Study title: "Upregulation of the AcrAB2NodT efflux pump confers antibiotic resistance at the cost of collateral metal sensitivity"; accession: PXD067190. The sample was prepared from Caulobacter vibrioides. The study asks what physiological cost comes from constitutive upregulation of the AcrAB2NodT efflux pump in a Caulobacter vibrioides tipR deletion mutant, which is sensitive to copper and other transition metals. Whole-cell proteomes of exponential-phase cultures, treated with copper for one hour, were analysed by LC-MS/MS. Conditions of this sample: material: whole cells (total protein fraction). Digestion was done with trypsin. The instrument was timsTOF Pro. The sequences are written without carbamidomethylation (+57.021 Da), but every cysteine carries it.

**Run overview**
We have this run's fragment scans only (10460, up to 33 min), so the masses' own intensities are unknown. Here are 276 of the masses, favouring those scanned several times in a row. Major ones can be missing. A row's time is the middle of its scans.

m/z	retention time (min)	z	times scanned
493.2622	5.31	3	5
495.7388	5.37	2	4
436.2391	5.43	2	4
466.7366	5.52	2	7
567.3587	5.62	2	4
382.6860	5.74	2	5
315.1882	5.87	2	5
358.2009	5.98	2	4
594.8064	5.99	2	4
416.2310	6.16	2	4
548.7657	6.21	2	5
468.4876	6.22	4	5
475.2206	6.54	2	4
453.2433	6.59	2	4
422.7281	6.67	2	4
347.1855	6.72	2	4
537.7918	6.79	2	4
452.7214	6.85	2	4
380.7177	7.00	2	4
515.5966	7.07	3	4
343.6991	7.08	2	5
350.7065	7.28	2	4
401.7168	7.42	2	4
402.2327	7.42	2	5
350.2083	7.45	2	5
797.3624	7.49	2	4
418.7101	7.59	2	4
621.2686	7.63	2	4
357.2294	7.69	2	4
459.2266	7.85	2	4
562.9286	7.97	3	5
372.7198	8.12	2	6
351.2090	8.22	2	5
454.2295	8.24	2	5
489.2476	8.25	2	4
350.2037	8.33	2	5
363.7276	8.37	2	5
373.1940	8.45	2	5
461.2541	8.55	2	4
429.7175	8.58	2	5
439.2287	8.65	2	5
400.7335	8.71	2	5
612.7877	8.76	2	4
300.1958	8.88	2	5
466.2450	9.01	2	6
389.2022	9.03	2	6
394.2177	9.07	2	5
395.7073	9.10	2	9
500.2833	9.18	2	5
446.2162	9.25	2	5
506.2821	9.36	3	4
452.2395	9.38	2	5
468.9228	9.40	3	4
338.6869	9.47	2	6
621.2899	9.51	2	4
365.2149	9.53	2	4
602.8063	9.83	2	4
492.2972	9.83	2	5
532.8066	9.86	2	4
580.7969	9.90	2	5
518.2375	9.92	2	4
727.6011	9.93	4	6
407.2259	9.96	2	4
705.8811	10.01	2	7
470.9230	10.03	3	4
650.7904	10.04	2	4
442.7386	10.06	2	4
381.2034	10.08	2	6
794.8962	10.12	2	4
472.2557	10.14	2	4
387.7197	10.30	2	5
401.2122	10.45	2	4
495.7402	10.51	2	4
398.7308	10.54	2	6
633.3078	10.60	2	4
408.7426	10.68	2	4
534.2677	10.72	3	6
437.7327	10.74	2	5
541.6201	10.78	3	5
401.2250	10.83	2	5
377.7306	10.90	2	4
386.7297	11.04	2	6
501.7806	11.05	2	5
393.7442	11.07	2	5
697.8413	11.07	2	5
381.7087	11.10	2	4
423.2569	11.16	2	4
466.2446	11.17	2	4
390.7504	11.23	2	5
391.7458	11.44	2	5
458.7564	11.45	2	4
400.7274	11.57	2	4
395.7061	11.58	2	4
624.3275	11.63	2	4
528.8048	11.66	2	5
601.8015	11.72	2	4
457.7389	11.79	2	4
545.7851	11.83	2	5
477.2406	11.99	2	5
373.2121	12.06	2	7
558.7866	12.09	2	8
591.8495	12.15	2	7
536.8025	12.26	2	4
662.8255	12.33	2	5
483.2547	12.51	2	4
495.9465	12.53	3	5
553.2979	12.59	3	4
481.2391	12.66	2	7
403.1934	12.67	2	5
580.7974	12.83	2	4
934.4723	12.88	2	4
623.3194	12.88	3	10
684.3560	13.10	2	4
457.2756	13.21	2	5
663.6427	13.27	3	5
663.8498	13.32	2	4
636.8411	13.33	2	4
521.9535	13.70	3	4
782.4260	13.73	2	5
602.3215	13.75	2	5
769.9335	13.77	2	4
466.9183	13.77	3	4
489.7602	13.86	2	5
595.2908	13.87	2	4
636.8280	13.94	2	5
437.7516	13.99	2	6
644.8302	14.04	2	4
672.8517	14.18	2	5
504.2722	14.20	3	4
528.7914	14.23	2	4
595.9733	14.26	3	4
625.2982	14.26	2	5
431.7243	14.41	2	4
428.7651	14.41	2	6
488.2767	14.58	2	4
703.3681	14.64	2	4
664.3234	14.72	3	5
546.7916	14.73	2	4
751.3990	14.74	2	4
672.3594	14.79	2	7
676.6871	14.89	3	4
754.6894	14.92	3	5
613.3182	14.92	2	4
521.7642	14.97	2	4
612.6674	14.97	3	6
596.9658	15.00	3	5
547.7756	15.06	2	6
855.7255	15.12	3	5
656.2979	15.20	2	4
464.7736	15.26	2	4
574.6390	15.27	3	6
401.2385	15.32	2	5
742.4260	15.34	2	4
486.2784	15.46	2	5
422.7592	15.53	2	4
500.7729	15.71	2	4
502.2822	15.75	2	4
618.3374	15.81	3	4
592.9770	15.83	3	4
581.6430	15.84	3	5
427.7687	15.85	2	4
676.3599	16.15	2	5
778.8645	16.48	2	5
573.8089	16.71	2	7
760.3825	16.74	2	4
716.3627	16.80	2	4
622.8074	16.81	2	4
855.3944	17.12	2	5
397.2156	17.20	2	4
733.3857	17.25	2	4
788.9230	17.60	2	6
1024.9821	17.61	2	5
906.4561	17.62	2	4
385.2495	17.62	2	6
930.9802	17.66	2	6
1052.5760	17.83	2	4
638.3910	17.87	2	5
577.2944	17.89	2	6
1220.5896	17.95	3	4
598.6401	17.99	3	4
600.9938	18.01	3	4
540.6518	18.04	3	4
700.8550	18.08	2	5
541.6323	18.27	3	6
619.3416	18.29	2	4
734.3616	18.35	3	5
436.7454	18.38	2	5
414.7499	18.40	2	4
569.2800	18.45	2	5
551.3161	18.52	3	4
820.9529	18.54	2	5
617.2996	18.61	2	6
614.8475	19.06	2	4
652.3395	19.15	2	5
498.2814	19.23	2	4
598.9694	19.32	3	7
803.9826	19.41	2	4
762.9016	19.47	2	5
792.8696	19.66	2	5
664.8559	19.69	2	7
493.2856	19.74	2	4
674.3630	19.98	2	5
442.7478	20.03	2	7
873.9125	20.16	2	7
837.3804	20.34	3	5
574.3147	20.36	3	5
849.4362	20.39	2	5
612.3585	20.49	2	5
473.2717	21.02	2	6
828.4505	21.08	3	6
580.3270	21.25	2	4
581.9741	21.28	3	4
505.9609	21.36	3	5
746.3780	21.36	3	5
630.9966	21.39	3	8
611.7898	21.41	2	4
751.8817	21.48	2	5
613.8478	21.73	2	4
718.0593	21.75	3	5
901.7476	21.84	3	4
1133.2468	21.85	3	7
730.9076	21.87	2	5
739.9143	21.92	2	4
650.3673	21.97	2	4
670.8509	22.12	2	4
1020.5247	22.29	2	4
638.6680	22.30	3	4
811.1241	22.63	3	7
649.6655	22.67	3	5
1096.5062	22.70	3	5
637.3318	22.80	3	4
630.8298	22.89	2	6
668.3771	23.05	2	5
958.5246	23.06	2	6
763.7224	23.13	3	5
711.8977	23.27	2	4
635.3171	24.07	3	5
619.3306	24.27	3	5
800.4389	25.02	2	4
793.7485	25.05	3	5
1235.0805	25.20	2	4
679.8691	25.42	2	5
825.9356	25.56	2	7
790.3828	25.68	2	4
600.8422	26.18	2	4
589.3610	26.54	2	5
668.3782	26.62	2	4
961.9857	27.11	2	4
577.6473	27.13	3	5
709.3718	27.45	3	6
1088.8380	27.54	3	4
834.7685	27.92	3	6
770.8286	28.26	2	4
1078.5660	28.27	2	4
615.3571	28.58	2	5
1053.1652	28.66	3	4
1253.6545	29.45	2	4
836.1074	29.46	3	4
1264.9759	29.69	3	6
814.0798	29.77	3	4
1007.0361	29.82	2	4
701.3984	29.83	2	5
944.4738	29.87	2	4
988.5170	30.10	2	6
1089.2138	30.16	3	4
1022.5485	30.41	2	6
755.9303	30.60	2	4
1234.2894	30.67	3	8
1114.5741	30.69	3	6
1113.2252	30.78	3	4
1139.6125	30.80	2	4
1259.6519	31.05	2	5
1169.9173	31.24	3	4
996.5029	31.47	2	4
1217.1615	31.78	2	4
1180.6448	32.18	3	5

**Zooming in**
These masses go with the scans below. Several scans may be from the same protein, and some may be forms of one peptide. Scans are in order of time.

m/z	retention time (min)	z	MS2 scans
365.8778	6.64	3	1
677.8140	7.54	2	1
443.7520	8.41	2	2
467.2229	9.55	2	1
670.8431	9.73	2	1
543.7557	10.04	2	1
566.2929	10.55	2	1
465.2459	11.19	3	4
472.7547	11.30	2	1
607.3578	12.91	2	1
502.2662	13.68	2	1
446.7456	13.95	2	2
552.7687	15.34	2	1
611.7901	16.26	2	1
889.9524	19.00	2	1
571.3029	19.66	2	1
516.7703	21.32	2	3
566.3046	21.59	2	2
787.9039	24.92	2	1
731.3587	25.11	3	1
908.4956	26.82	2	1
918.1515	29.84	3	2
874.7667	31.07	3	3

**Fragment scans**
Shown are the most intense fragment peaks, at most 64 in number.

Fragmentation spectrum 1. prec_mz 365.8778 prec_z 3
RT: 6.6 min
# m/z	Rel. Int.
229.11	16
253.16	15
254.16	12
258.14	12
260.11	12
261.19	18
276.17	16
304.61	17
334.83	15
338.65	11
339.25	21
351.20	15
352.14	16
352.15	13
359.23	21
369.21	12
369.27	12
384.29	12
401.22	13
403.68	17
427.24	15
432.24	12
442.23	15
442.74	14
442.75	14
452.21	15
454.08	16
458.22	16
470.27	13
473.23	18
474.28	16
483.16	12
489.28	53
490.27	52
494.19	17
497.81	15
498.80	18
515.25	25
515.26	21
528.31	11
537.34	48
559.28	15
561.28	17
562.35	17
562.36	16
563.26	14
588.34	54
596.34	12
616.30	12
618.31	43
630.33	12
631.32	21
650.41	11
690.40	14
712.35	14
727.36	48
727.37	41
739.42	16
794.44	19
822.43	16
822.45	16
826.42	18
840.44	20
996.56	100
Proposed peptide: VIRPATGPER (high, 95%)
From: Urocanate hydratase (hutU, Q9A9M1)
Assignments:
y9 996.56
y9-17^2+ 490.27
b5 537.34
y7 727.37
y8^2+ 442.23
y5 559.28
y3 401.22
b3 369.27
y6 630.33

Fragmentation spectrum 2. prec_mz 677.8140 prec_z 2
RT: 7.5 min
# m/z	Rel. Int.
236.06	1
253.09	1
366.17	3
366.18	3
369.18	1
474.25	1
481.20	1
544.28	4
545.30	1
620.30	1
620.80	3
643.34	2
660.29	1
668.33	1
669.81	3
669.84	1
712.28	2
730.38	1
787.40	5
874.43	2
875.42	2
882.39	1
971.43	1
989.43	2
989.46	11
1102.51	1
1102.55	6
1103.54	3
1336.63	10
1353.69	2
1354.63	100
Proposed peptide: DHLDSGSVASPNR (very high, 99%)
From: Urocanate hydratase (hutU, Q9A9M1)
Assignments:
precursor 1354.63
y10 989.46
y11 1102.55
y8 787.40
y5 544.28
b3 366.18
y9 874.43
b7 712.28
y6 643.34
b4 481.20
y12^2+ 620.30
b2 253.09
y3-17 369.18
y7 730.38
b9 882.39

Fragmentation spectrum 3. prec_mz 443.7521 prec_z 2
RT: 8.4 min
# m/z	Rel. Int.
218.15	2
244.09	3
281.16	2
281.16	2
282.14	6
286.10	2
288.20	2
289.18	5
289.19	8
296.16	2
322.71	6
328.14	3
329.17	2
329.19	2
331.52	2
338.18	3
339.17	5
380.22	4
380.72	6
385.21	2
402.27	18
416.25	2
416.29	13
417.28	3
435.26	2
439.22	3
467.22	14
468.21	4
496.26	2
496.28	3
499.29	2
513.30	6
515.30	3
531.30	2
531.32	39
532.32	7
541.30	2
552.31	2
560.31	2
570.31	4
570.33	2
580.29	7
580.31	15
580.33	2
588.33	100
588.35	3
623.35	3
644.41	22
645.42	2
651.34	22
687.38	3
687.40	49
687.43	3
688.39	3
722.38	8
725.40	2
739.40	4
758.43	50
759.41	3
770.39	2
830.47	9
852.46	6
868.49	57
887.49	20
Proposed peptide: QAVGEIAAK (very high, 99%)
From: Large ribosomal subunit protein uL6 (rplF, Q9A8T8)
Assignments:
y6 588.33
y8 758.43
y7 687.40
b7-18 651.34
y4 402.27
b6-18 580.31
b5-18 467.22
y3 289.19
b8-18 722.38
b3-17 282.14
y5-18 513.30
b4-17 339.17
b5-17 468.21
b4-18 338.18
y6-18 570.33
b3-18 281.16
int(EIAA) 385.21

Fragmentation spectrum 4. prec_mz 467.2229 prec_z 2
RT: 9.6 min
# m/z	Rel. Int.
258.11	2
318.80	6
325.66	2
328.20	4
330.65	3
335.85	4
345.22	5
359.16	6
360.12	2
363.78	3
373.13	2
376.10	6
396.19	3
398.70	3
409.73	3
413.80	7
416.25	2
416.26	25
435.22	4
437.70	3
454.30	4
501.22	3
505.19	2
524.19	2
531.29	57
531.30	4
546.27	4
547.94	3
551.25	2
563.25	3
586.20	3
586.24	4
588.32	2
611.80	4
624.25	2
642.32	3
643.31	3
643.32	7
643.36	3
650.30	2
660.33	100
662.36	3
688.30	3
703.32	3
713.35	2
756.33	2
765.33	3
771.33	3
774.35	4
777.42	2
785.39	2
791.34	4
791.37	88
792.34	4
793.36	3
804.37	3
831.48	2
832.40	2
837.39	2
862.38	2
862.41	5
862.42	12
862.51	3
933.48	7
Proposed peptide: AAMEDAGIR (very high, 99%)
From: Succinate--CoA ligase [ADP-forming] subunit alpha (sucD, Q9AB93)
Assignments:
y6 660.33
y7 791.37
y5 531.29
y4 416.26
y3 345.22
y8 862.41
y3-17 328.20
y7-17 774.35
y6-18 642.32
y6-17 643.31
y7^2+ 396.19

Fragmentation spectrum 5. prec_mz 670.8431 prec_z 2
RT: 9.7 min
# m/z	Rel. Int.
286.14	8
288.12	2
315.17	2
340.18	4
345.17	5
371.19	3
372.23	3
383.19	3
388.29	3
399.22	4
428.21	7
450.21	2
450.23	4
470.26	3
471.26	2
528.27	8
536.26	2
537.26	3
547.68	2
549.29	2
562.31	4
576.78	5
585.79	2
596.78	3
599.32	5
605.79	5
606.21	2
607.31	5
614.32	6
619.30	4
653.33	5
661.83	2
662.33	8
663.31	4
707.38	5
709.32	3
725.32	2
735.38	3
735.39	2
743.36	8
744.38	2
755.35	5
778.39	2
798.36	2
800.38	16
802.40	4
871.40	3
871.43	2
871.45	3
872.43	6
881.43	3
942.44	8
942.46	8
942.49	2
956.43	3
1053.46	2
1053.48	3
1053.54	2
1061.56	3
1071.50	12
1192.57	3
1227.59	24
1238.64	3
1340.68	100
Proposed peptide: IGVEAAGHGVSTDK (very high, 99%)
From: Tryptophan synthase beta chain (trpB, P12290)
Assignments:
precursor 1340.68
y13 1227.59
y8 800.38
y11 1071.50
y7 743.36
y10 942.46
precursor-17^2+ 662.33
y13-17^2+ 605.79
y12-18^2+ 576.78
a8 707.38
y3-18 345.17
y4 450.23
b4 399.22
b8 735.38
b5 470.26
y11-18 1053.48
int(VEAA) 371.19
b12-18 1061.56
precursor-18^2+ 661.83
y9 871.43
y11^2+ 536.26
y5 549.29
y12^2+ 585.79

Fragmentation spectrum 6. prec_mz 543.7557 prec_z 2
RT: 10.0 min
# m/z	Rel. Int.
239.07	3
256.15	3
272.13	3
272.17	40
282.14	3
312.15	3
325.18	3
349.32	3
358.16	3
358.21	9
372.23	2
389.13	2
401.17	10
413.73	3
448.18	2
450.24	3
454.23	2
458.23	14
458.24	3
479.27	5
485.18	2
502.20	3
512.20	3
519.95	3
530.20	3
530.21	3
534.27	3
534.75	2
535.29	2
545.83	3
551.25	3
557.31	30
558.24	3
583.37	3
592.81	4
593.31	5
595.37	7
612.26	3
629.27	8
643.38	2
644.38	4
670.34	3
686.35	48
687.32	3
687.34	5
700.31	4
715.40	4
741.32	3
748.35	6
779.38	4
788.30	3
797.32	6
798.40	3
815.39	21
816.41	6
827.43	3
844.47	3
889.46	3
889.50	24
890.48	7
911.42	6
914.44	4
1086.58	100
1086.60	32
Proposed peptide: GDVEEVADPR (very high, 99%)
From: Phosphomethylpyrimidine synthase (thiC, Q9A6Q5)
Assignments:
y6 686.35
y2 272.17
y5 557.31
y7 815.39
y4 458.23
b4 401.17
b6 629.27
b8-18 797.32
y8 914.44
b7 700.31
b5 530.21
b3 272.13
int(VEE) 358.16
b5-18 512.20
precursor-18^2+ 534.75

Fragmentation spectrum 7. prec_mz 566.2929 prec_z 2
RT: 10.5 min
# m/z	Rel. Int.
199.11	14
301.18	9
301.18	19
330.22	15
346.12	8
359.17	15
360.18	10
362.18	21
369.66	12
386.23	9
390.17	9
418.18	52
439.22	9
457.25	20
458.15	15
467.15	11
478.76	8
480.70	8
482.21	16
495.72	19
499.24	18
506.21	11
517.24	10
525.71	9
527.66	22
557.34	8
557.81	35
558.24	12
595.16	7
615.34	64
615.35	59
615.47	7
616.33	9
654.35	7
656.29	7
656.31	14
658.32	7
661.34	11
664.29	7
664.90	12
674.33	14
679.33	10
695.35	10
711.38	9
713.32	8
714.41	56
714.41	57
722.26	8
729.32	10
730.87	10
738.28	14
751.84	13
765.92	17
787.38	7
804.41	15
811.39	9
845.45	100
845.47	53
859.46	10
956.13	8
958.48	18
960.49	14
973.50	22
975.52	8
Proposed peptide: GTQMVGGVTPGK (moderate, 80%)
From: Succinate--CoA ligase [ADP-forming] subunit alpha (sucD, Q9AB93), if the peptide is right
Assignments:
y9 845.45
y7 615.34
y8 714.41
b4 418.18
y10 973.50
y3 301.18
b5-18 499.24
int(QMV) 359.17
b5 517.24
a4 390.17
b8-17 713.32

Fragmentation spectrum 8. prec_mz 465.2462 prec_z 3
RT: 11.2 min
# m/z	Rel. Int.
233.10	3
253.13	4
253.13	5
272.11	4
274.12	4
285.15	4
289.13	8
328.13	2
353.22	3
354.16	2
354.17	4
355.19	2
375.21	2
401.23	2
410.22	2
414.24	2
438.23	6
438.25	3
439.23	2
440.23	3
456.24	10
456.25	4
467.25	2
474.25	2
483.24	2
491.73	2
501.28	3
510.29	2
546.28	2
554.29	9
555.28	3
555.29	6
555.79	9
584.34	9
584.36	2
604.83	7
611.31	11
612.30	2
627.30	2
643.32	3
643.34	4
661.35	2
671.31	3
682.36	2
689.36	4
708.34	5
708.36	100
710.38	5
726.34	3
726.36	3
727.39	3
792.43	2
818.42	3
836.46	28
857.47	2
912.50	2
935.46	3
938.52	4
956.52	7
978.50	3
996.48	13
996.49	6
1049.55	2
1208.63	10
Proposed peptide: not identified

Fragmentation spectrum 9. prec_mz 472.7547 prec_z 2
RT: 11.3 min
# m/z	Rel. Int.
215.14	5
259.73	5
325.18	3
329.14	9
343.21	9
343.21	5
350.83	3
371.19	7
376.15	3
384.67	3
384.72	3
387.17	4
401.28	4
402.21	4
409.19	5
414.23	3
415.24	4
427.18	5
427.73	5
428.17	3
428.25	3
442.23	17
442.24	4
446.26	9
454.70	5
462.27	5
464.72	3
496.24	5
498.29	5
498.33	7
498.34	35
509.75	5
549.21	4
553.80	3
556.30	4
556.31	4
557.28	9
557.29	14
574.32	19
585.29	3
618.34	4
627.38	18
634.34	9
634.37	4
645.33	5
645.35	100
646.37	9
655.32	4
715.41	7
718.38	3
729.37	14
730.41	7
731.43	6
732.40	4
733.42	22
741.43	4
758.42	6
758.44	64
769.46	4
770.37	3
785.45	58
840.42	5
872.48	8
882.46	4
Proposed peptide: GEIAQELGK (very high, 99%)
From: Tryptophan synthase beta chain (trpB, P12290)
Assignments:
y6 645.35
y7 758.44
y5 574.32
int(EIAQ) 442.23
y5-17 557.29
y4 446.26
int(AQE) 329.14
b4 371.19
y5-18 556.31
y4-18 428.25

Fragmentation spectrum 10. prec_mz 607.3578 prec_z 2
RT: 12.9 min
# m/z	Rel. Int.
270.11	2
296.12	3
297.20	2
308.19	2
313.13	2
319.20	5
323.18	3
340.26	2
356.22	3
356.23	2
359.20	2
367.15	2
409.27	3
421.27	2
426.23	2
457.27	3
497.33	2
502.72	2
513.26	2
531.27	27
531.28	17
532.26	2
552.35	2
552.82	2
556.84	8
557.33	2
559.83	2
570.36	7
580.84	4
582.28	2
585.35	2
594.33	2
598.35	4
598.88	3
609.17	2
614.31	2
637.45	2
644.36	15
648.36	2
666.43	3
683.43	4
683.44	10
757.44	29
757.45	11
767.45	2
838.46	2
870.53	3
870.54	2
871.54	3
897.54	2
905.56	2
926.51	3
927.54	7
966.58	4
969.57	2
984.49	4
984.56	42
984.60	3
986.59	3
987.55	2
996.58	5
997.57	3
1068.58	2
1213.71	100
Proposed peptide: TKGGIIIPDTAK (very high, 99%)
From: Co-chaperonin GroES (groES, P0CAU0)
Assignments:
precursor 1213.71
y10 984.56
y7 757.44
y5 531.27
y6 644.36
b7 683.44
y11^2+ 556.84
y9 927.54
b6 570.36
y3 319.20
b10 996.58
precursor-18^2+ 598.35
y10-18 966.58
b5 457.27
b7-17 666.43
y8 870.53
y5-18 513.26
b6-18 552.35

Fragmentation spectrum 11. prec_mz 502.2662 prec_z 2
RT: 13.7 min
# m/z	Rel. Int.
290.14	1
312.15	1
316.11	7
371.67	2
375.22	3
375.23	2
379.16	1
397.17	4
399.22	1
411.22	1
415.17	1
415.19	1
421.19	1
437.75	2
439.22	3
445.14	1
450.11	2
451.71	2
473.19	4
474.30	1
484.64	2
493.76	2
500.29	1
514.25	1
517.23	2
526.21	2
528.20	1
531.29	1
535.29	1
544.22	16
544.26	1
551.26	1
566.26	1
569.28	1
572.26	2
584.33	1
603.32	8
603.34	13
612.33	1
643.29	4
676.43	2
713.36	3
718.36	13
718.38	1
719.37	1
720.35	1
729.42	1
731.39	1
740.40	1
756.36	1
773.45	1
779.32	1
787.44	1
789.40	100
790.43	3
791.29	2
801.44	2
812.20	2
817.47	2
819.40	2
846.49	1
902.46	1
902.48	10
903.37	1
Proposed peptide: TIADEVEVK (very high, 99%)
From: Large ribosomal subunit protein uL6 (rplF, Q9A8T8)
Assignments:
y7 789.40
y5 603.34
y6 718.36
y8 902.48
int(ADE) 316.11
int(DEVE) 473.19
precursor-17^2+ 493.76
y3 375.23
y4 474.30

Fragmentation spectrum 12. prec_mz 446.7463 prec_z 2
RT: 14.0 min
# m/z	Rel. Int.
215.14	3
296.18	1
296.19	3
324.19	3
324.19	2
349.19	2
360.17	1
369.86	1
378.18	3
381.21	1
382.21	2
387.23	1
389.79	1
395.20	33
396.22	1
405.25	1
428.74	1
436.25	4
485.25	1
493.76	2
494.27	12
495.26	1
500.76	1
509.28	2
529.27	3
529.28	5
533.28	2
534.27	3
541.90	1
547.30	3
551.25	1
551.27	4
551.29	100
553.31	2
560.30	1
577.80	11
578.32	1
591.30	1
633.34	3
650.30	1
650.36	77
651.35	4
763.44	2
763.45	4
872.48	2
Proposed peptide: ELVGVGYR (very high, 99%)
From: Large ribosomal subunit protein uL6 (rplF, Q9A8T8)
Assignments:
y5 551.29
y6 650.36
y3 395.20
y4 494.27
y5-17 534.27
y3-17 378.18
a2 215.14
y6-17 633.34
y7 763.44
b3-18 324.19
b4-18 381.21

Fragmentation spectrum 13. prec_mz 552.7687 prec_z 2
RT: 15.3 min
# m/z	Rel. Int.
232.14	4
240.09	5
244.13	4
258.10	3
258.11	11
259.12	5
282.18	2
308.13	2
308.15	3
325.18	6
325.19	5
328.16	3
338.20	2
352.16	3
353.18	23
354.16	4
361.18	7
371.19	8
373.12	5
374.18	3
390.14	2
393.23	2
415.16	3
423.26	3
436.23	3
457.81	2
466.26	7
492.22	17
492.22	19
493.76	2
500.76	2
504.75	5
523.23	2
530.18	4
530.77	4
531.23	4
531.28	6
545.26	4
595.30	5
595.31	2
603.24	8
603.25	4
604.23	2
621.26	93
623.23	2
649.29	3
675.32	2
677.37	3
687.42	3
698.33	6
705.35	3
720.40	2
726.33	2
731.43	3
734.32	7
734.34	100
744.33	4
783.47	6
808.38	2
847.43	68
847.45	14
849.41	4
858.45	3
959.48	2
Proposed peptide: EQILEMEGR (very high, 99%)
From: Tryptophan synthase beta chain (trpB, P12290)
Assignments:
y6 734.34
y5 621.26
y7 847.43
b3-18 353.18
y4 492.22
b2 258.11
b3 371.19
y3 361.18
b4-18 466.26
b2-18 240.09
y2 232.14
y5-18 603.25
b3-17 354.16
y5-17 604.23
b5-18 595.31

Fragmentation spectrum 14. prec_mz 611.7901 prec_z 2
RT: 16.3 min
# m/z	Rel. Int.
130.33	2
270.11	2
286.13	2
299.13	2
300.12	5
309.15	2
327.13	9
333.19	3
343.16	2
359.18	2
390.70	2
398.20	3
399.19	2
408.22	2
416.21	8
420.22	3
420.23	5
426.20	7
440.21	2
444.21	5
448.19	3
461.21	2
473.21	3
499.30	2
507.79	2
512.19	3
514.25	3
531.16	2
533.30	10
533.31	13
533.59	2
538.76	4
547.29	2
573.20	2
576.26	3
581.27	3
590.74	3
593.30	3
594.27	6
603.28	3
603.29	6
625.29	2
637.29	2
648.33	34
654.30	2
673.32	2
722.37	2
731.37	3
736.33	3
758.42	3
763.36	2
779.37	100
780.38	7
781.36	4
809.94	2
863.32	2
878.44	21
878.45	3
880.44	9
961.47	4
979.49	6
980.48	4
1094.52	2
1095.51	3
Proposed peptide: GADTVMDLSTGR (very high, 99%)
From: Phosphomethylpyrimidine synthase (thiC, Q9A6Q5)
Assignments:
y7 779.37
y6 648.33
y8 878.44
y5 533.31
b4-18 327.13
b5-18 426.20
y9 979.49
b5 444.21
y9-18 961.47
y10-18^2+ 538.76
precursor-17^2+ 603.28
y3 333.19
y4 420.22
y10 1094.52

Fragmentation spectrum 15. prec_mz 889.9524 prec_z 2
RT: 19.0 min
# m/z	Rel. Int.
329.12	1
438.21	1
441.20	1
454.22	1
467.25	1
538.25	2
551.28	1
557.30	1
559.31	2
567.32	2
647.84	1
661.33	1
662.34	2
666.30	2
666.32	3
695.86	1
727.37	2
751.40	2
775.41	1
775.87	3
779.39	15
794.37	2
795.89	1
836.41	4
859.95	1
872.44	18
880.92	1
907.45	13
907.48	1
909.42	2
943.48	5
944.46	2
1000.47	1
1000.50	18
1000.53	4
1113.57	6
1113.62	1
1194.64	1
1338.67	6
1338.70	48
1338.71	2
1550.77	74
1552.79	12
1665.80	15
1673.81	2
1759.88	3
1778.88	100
Proposed peptide: IDPDPQLGAPTDEAAIR (high, 90%)
From: Metallo-beta-lactamase family protein (CC_1934, Q9A6Z2)
Assignments:
precursor 1778.88
y15 1550.77
y13 1338.70
y10 1000.50
y8 872.44
y16 1665.80
b7 779.39
b9 907.45
y9 943.48
b8 836.41
b6 666.30
y14^2+ 727.37
b5 538.25
y5 559.31
y13-17^2+ 661.33
int(PDPQL) 551.28
b4 441.20
y11^2+ 557.30

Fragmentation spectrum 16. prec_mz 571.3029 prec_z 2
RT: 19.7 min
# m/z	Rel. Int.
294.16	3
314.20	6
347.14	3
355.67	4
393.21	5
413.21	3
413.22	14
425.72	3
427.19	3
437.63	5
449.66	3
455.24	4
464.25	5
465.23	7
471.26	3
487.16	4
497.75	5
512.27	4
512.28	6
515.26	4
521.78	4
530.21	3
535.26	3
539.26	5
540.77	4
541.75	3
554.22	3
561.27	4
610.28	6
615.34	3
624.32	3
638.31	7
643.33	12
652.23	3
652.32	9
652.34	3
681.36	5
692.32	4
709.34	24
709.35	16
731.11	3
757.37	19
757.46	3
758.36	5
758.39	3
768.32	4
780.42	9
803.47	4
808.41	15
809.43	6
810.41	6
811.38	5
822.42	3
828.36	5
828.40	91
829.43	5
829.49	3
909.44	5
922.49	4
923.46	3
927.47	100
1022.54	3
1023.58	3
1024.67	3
Proposed peptide: TLVANMVHGVT (very high, 99%)
From: Large ribosomal subunit protein uL6 (rplF, Q9A8T8)
Assignments:
y9 927.47
y8 828.40
y7 757.37
y4 413.22
y6 643.33
b3 314.20
y5 512.28
y8-17 811.38
y9-18 909.44
y9^2+ 464.25
y10-17^2+ 512.27
y9-18^2+ 455.24
b9 923.46
b10 1022.54
int(VHG) 294.16

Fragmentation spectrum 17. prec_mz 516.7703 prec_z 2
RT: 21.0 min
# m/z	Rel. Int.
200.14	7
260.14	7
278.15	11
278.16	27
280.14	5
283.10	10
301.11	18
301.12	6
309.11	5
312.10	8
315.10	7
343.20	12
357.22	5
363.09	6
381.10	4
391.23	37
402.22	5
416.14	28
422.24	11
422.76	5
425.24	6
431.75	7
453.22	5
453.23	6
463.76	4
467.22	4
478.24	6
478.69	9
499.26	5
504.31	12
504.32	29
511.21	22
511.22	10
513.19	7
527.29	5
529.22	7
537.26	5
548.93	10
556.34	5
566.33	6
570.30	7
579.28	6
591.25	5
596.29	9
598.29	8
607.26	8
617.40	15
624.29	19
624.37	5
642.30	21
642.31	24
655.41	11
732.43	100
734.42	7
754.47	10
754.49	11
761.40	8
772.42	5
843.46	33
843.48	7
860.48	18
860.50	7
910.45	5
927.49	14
Proposed peptide: DGQDLLIMK (very high, 99%)
From: Co-chaperonin GroES (groES, P0CAU0)
Assignments:
y6 732.43
y3 391.23
y7-17 843.46
y4 504.32
b4 416.14
y2 278.16
b6 642.31
b6-18 624.29
int(GQD) 301.11
y5 617.40
y7-17^2+ 422.24
b3-18 283.10
b5-18 511.22
y2-18 260.14
b5 529.22
y7 860.50
b3 301.12

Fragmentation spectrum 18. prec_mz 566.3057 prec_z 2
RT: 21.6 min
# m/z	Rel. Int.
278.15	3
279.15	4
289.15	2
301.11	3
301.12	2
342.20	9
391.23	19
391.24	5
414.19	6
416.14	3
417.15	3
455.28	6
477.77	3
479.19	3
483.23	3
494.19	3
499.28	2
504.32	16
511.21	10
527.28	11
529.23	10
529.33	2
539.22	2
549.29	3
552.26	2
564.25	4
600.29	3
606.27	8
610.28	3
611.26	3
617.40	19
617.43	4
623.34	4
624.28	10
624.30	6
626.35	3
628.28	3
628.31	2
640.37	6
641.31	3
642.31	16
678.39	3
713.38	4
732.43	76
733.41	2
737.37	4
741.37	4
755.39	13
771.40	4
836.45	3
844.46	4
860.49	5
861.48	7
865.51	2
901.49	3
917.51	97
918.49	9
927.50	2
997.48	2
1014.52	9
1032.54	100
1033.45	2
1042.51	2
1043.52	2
Relative to scan 17, the neutral mass is about 99.07 Da heavier. Shared peaks include scan 17's y2, y3, y4, y5, y6 and y7.
Proposed peptide: VDGQDLLIMK (very high, 99%)
From: Co-chaperonin GroES (groES, P0CAU0)
Assignments:
y9 1032.54
y8 917.51
y6 732.43
y3 391.23
y5 617.40
y4 504.32
y9-18 1014.52
int(DLL) 342.20
int(GQDL) 414.19
int(DLLI) 455.28
y7 860.49
y2 278.15
b6-17 611.26
b8-18 836.45
int(DGQ) 301.11
b6-18 610.28

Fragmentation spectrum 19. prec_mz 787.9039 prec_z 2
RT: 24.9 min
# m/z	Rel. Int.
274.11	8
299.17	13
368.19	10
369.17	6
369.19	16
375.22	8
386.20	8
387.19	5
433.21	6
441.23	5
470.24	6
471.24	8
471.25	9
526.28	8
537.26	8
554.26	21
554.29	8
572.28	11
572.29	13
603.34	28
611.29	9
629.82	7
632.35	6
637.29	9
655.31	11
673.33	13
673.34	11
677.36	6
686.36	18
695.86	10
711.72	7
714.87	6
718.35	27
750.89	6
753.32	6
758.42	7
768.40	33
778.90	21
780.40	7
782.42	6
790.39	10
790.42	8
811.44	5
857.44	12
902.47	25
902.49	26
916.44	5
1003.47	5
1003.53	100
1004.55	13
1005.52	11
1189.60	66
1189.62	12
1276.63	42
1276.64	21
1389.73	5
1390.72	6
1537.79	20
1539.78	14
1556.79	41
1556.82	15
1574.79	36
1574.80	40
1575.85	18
Relative to scan 11, the neutral mass is about 571.28 Da heavier. The peaks in common include scan 11's y3, y5, y6 and y8.
Proposed peptide: GQLSWTIADEVEVK (very high, 99%)
From: Large ribosomal subunit protein uL6 (rplF, Q9A8T8)
Assignments:
y9 1003.53
y10 1189.60
precursor 1574.80
b7-18 768.40
y5 603.34
y6 718.35
y8 902.49
b5-18 554.26
precursor-18^2+ 778.90
y11 1276.64
y12-18^2+ 686.36
b3 299.17
b6 673.33
b8 857.44
b5 572.28
b6-18 655.31
b4-18 368.19
y3 375.22
y7-18^2+ 386.20
y11-18^2+ 629.82
b4-17 369.17
y13-17^2+ 750.89
y12 1389.73

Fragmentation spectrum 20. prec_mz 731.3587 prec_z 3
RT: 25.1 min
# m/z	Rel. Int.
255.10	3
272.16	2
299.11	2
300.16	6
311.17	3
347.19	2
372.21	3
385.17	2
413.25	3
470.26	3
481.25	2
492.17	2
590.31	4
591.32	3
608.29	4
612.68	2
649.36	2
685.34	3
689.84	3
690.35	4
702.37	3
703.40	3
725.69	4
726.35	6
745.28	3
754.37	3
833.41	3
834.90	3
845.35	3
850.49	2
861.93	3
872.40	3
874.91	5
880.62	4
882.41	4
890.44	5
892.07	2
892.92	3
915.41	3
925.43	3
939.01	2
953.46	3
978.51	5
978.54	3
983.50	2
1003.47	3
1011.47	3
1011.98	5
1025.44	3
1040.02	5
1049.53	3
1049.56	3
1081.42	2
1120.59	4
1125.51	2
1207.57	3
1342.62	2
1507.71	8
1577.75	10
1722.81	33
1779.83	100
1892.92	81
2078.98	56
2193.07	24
Proposed peptide: IGEIGGSAEEEAAQFLKDEAK (very high, 99%)
From: Succinate--CoA ligase [ADP-forming] subunit alpha (sucD, Q9AB93)
Assignments:
y17 1779.83
y18 1892.92
y20 2078.98
y16 1722.81
y13 1507.71
b3 300.16
y5 590.31
precursor-17^3+ 725.69
y10 1120.59
y12^2+ iso1 690.35
y6 703.40
b5 470.26
b8 685.34
y19^2+ 1011.47
y9 1049.56
y12^2+ 689.84
y13^2+ 754.37
y8 978.54
y15^2+ 833.41
b10-18 925.43
y3 347.19
a3 272.16
y8-17^2+ 481.25
b14 1342.62
b12-18 1125.51

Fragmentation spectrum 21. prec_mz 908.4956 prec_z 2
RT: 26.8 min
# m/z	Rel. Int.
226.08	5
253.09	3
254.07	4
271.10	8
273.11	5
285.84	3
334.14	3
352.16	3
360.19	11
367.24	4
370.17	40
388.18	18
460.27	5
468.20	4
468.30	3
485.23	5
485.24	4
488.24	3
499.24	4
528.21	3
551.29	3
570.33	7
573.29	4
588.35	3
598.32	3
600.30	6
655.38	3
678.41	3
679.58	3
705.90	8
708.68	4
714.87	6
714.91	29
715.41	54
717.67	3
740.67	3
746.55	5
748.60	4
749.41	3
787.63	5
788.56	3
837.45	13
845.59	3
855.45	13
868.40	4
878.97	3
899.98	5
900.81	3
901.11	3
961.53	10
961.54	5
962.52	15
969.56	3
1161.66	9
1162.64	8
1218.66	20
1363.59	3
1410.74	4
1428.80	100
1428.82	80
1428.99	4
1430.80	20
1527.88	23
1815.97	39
Proposed peptide: NSSVPIGTVPIYQALEK (high, 90%)
From: Phosphomethylpyrimidine synthase (thiC, Q9A6Q5)
Assignments:
y13 1428.82
b4-18 370.17
y13^2+ 714.91
y14 1527.88
y11 1218.66
b4 388.18
b9 855.45
b9-18 837.45
a4 360.19
y8 961.53
y10 1161.66
y13-18^2+ 705.90
b3-18 271.10
y5-18 570.33
y4 460.27
precursor-17^2+ 899.98
int(VPIG) 367.24
b14-17 1410.74
b5 485.24
b5-17 468.20
b6 598.32

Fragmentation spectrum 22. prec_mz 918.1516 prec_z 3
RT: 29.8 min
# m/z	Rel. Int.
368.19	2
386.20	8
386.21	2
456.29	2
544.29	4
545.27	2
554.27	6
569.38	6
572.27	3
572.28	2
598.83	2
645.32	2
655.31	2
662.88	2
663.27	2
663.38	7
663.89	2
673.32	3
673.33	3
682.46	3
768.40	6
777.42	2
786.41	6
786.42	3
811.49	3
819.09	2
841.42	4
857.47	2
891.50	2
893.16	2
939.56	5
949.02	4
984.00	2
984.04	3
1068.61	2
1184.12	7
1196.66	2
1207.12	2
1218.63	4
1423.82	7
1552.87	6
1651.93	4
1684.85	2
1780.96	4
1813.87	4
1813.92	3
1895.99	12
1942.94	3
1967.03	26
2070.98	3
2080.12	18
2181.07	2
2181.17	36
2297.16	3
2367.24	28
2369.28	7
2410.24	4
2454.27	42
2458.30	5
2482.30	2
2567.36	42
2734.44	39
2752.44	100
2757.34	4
Compared with scan 19, this peptide measures about 1177.64 Da heavier. The peaks in common include that scan's b5 and b6. Moved by the same mass: that scan's y3 to 1552.87 (y14 here), y5 to 1780.96 (y16 here), y6 to 1895.99 (y17 here), y8 to 2080.12 (y19 here), y9 to 2181.17 (y20 here).
Proposed peptide: GQLSWTIADEVEVKQEGAELLLAPR (very high, 99%)
From: Large ribosomal subunit protein uL6 (rplF, Q9A8T8)
Assignments:
precursor 2752.44
y23 2567.36
y22 2454.27
y20 2181.17
y21 2367.24
y18 1967.03
y19 2080.12
y17 1895.99
b4 386.20
y13 1423.82
y21^2+ 1184.12
y5 569.38
y14 1552.87
b5-18 554.27
b7-18 768.40
y9 939.56
a5 544.29
b22 2410.24
y15 1651.93
y16 1780.96
y22-18^2+ 1218.63
b6 673.33
b19 2070.98
y6 682.46
b21 2297.16
y18^2+ 984.04
y7 811.49
b7 786.42
b16 1813.92
y11^2+ 598.83
b15 1684.85
y11 1196.66
b5 572.28
b6-18 655.31
y12^2+ 662.88
y10 1068.61
y4 456.29
b4-18 368.19

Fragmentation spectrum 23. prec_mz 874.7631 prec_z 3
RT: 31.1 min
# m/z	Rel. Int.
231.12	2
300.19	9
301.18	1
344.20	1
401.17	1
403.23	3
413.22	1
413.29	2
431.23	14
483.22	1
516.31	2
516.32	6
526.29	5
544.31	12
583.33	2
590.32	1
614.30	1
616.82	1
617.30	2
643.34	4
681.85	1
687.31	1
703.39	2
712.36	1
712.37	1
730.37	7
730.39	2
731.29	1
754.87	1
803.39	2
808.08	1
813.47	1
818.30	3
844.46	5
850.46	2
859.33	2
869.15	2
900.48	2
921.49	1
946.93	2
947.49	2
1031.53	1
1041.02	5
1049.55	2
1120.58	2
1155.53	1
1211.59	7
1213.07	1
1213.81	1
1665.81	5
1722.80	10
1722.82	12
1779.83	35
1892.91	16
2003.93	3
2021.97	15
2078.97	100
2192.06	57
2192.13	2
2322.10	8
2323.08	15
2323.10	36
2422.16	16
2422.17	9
Against scan 20, this peptide measures about 430.21 Da heavier. The peaks in common include that scan's y5, y6, y9, y16, y17, y18 and y20. Moved by the same mass: that scan's b5 to 900.48 (b9 here).
Proposed peptide: SIVMIGEIGGSAEEEAAQFLKDEAK (very high, 99%)
From: Succinate--CoA ligase [ADP-forming] subunit alpha (sucD, Q9AB93)
Assignments:
y20 2078.97
y21 2192.06
y22 2323.10
y17 1779.83
y18 1892.91
y19 2021.97
b4 431.23
y16 1722.82
b5 544.31
b3 300.19
y23 2422.17
y23^2+ 1211.59
y15 1665.81
y19-18 2003.93
a4 403.23
y6 703.39
b7 730.39
b9 900.48
int(VM) 231.12
y9 1049.55
b6-18 583.33
y7 850.46
y11-17^2+ 616.82
int(IVM) 344.20
y5 590.32
b7-18 712.37
int(EEAA) 401.17
b4-18 413.22

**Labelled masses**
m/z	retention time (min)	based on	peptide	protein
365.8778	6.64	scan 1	VIRPATGPER	hutU
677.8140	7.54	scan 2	DHLDSGSVASPNR	hutU
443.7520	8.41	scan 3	QAVGEIAAK	rplF
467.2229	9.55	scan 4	AAMEDAGIR	sucD
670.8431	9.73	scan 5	IGVEAAGHGVSTDK	trpB
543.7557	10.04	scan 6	GDVEEVADPR	thiC
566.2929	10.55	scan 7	GTQMVGGVTPGK (uncertain)	sucD, if the peptide is right
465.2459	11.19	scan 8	unknown	-
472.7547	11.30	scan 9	GEIAQELGK	trpB
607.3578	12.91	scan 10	TKGGIIIPDTAK	groES
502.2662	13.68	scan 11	TIADEVEVK	rplF
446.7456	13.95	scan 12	ELVGVGYR	rplF
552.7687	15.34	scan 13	EQILEMEGR	trpB
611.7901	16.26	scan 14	GADTVMDLSTGR	thiC
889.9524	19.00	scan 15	IDPDPQLGAPTDEAAIR	Metallo-beta-lactamase family protein (Q9A6Z2)
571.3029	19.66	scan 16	TLVANMVHGVT	rplF
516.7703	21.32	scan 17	DGQDLLIMK	groES
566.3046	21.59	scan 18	VDGQDLLIMK	groES
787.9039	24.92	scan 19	GQLSWTIADEVEVK	rplF
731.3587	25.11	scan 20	IGEIGGSAEEEAAQFLKDEAK	sucD
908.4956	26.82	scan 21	NSSVPIGTVPIYQALEK	thiC
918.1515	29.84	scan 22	GQLSWTIADEVEVKQEGAELLLAPR	rplF
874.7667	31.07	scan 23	SIVMIGEIGGSAEEEAAQFLKDEAK	sucD

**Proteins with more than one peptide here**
- Scans 1 and 2: 2 peptides of Urocanate hydratase (hutU, Q9A9M1). These scans cover residues 9-18 and 441-453 of its 554 residues.
- Scans 3, 11, 12, 16, 19 and 22: 6 peptides of Large ribosomal subunit protein uL6 (rplF, Q9A8T8). These scans cover residues 31-55, 70-80, 88-95 and 139-147 of its 177 residues.
- Scans 4, 20 and 23: 3 peptides of Succinate--CoA ligase [ADP-forming] subunit alpha (sucD, Q9AB93). These scans cover residues 203-227 and 268-276 of its 294 residues. Scan 7 may belong here too.
- Scans 5, 9 and 13: 3 peptides of Tryptophan synthase beta chain (trpB, P12290). These scans cover residues 226-234, 265-278 and 371-379 of its 406 residues.
- Scans 6, 14 and 21: 3 peptides of Phosphomethylpyrimidine synthase (thiC, Q9A6Q5). These scans cover residues 87-96, 243-254 and 266-282 of its 612 residues.
- Scans 10, 17 and 18: 3 peptides of Co-chaperonin GroES (groES, P0CAU0). These scans cover residues 21-32 and 77-86 of its 96 residues.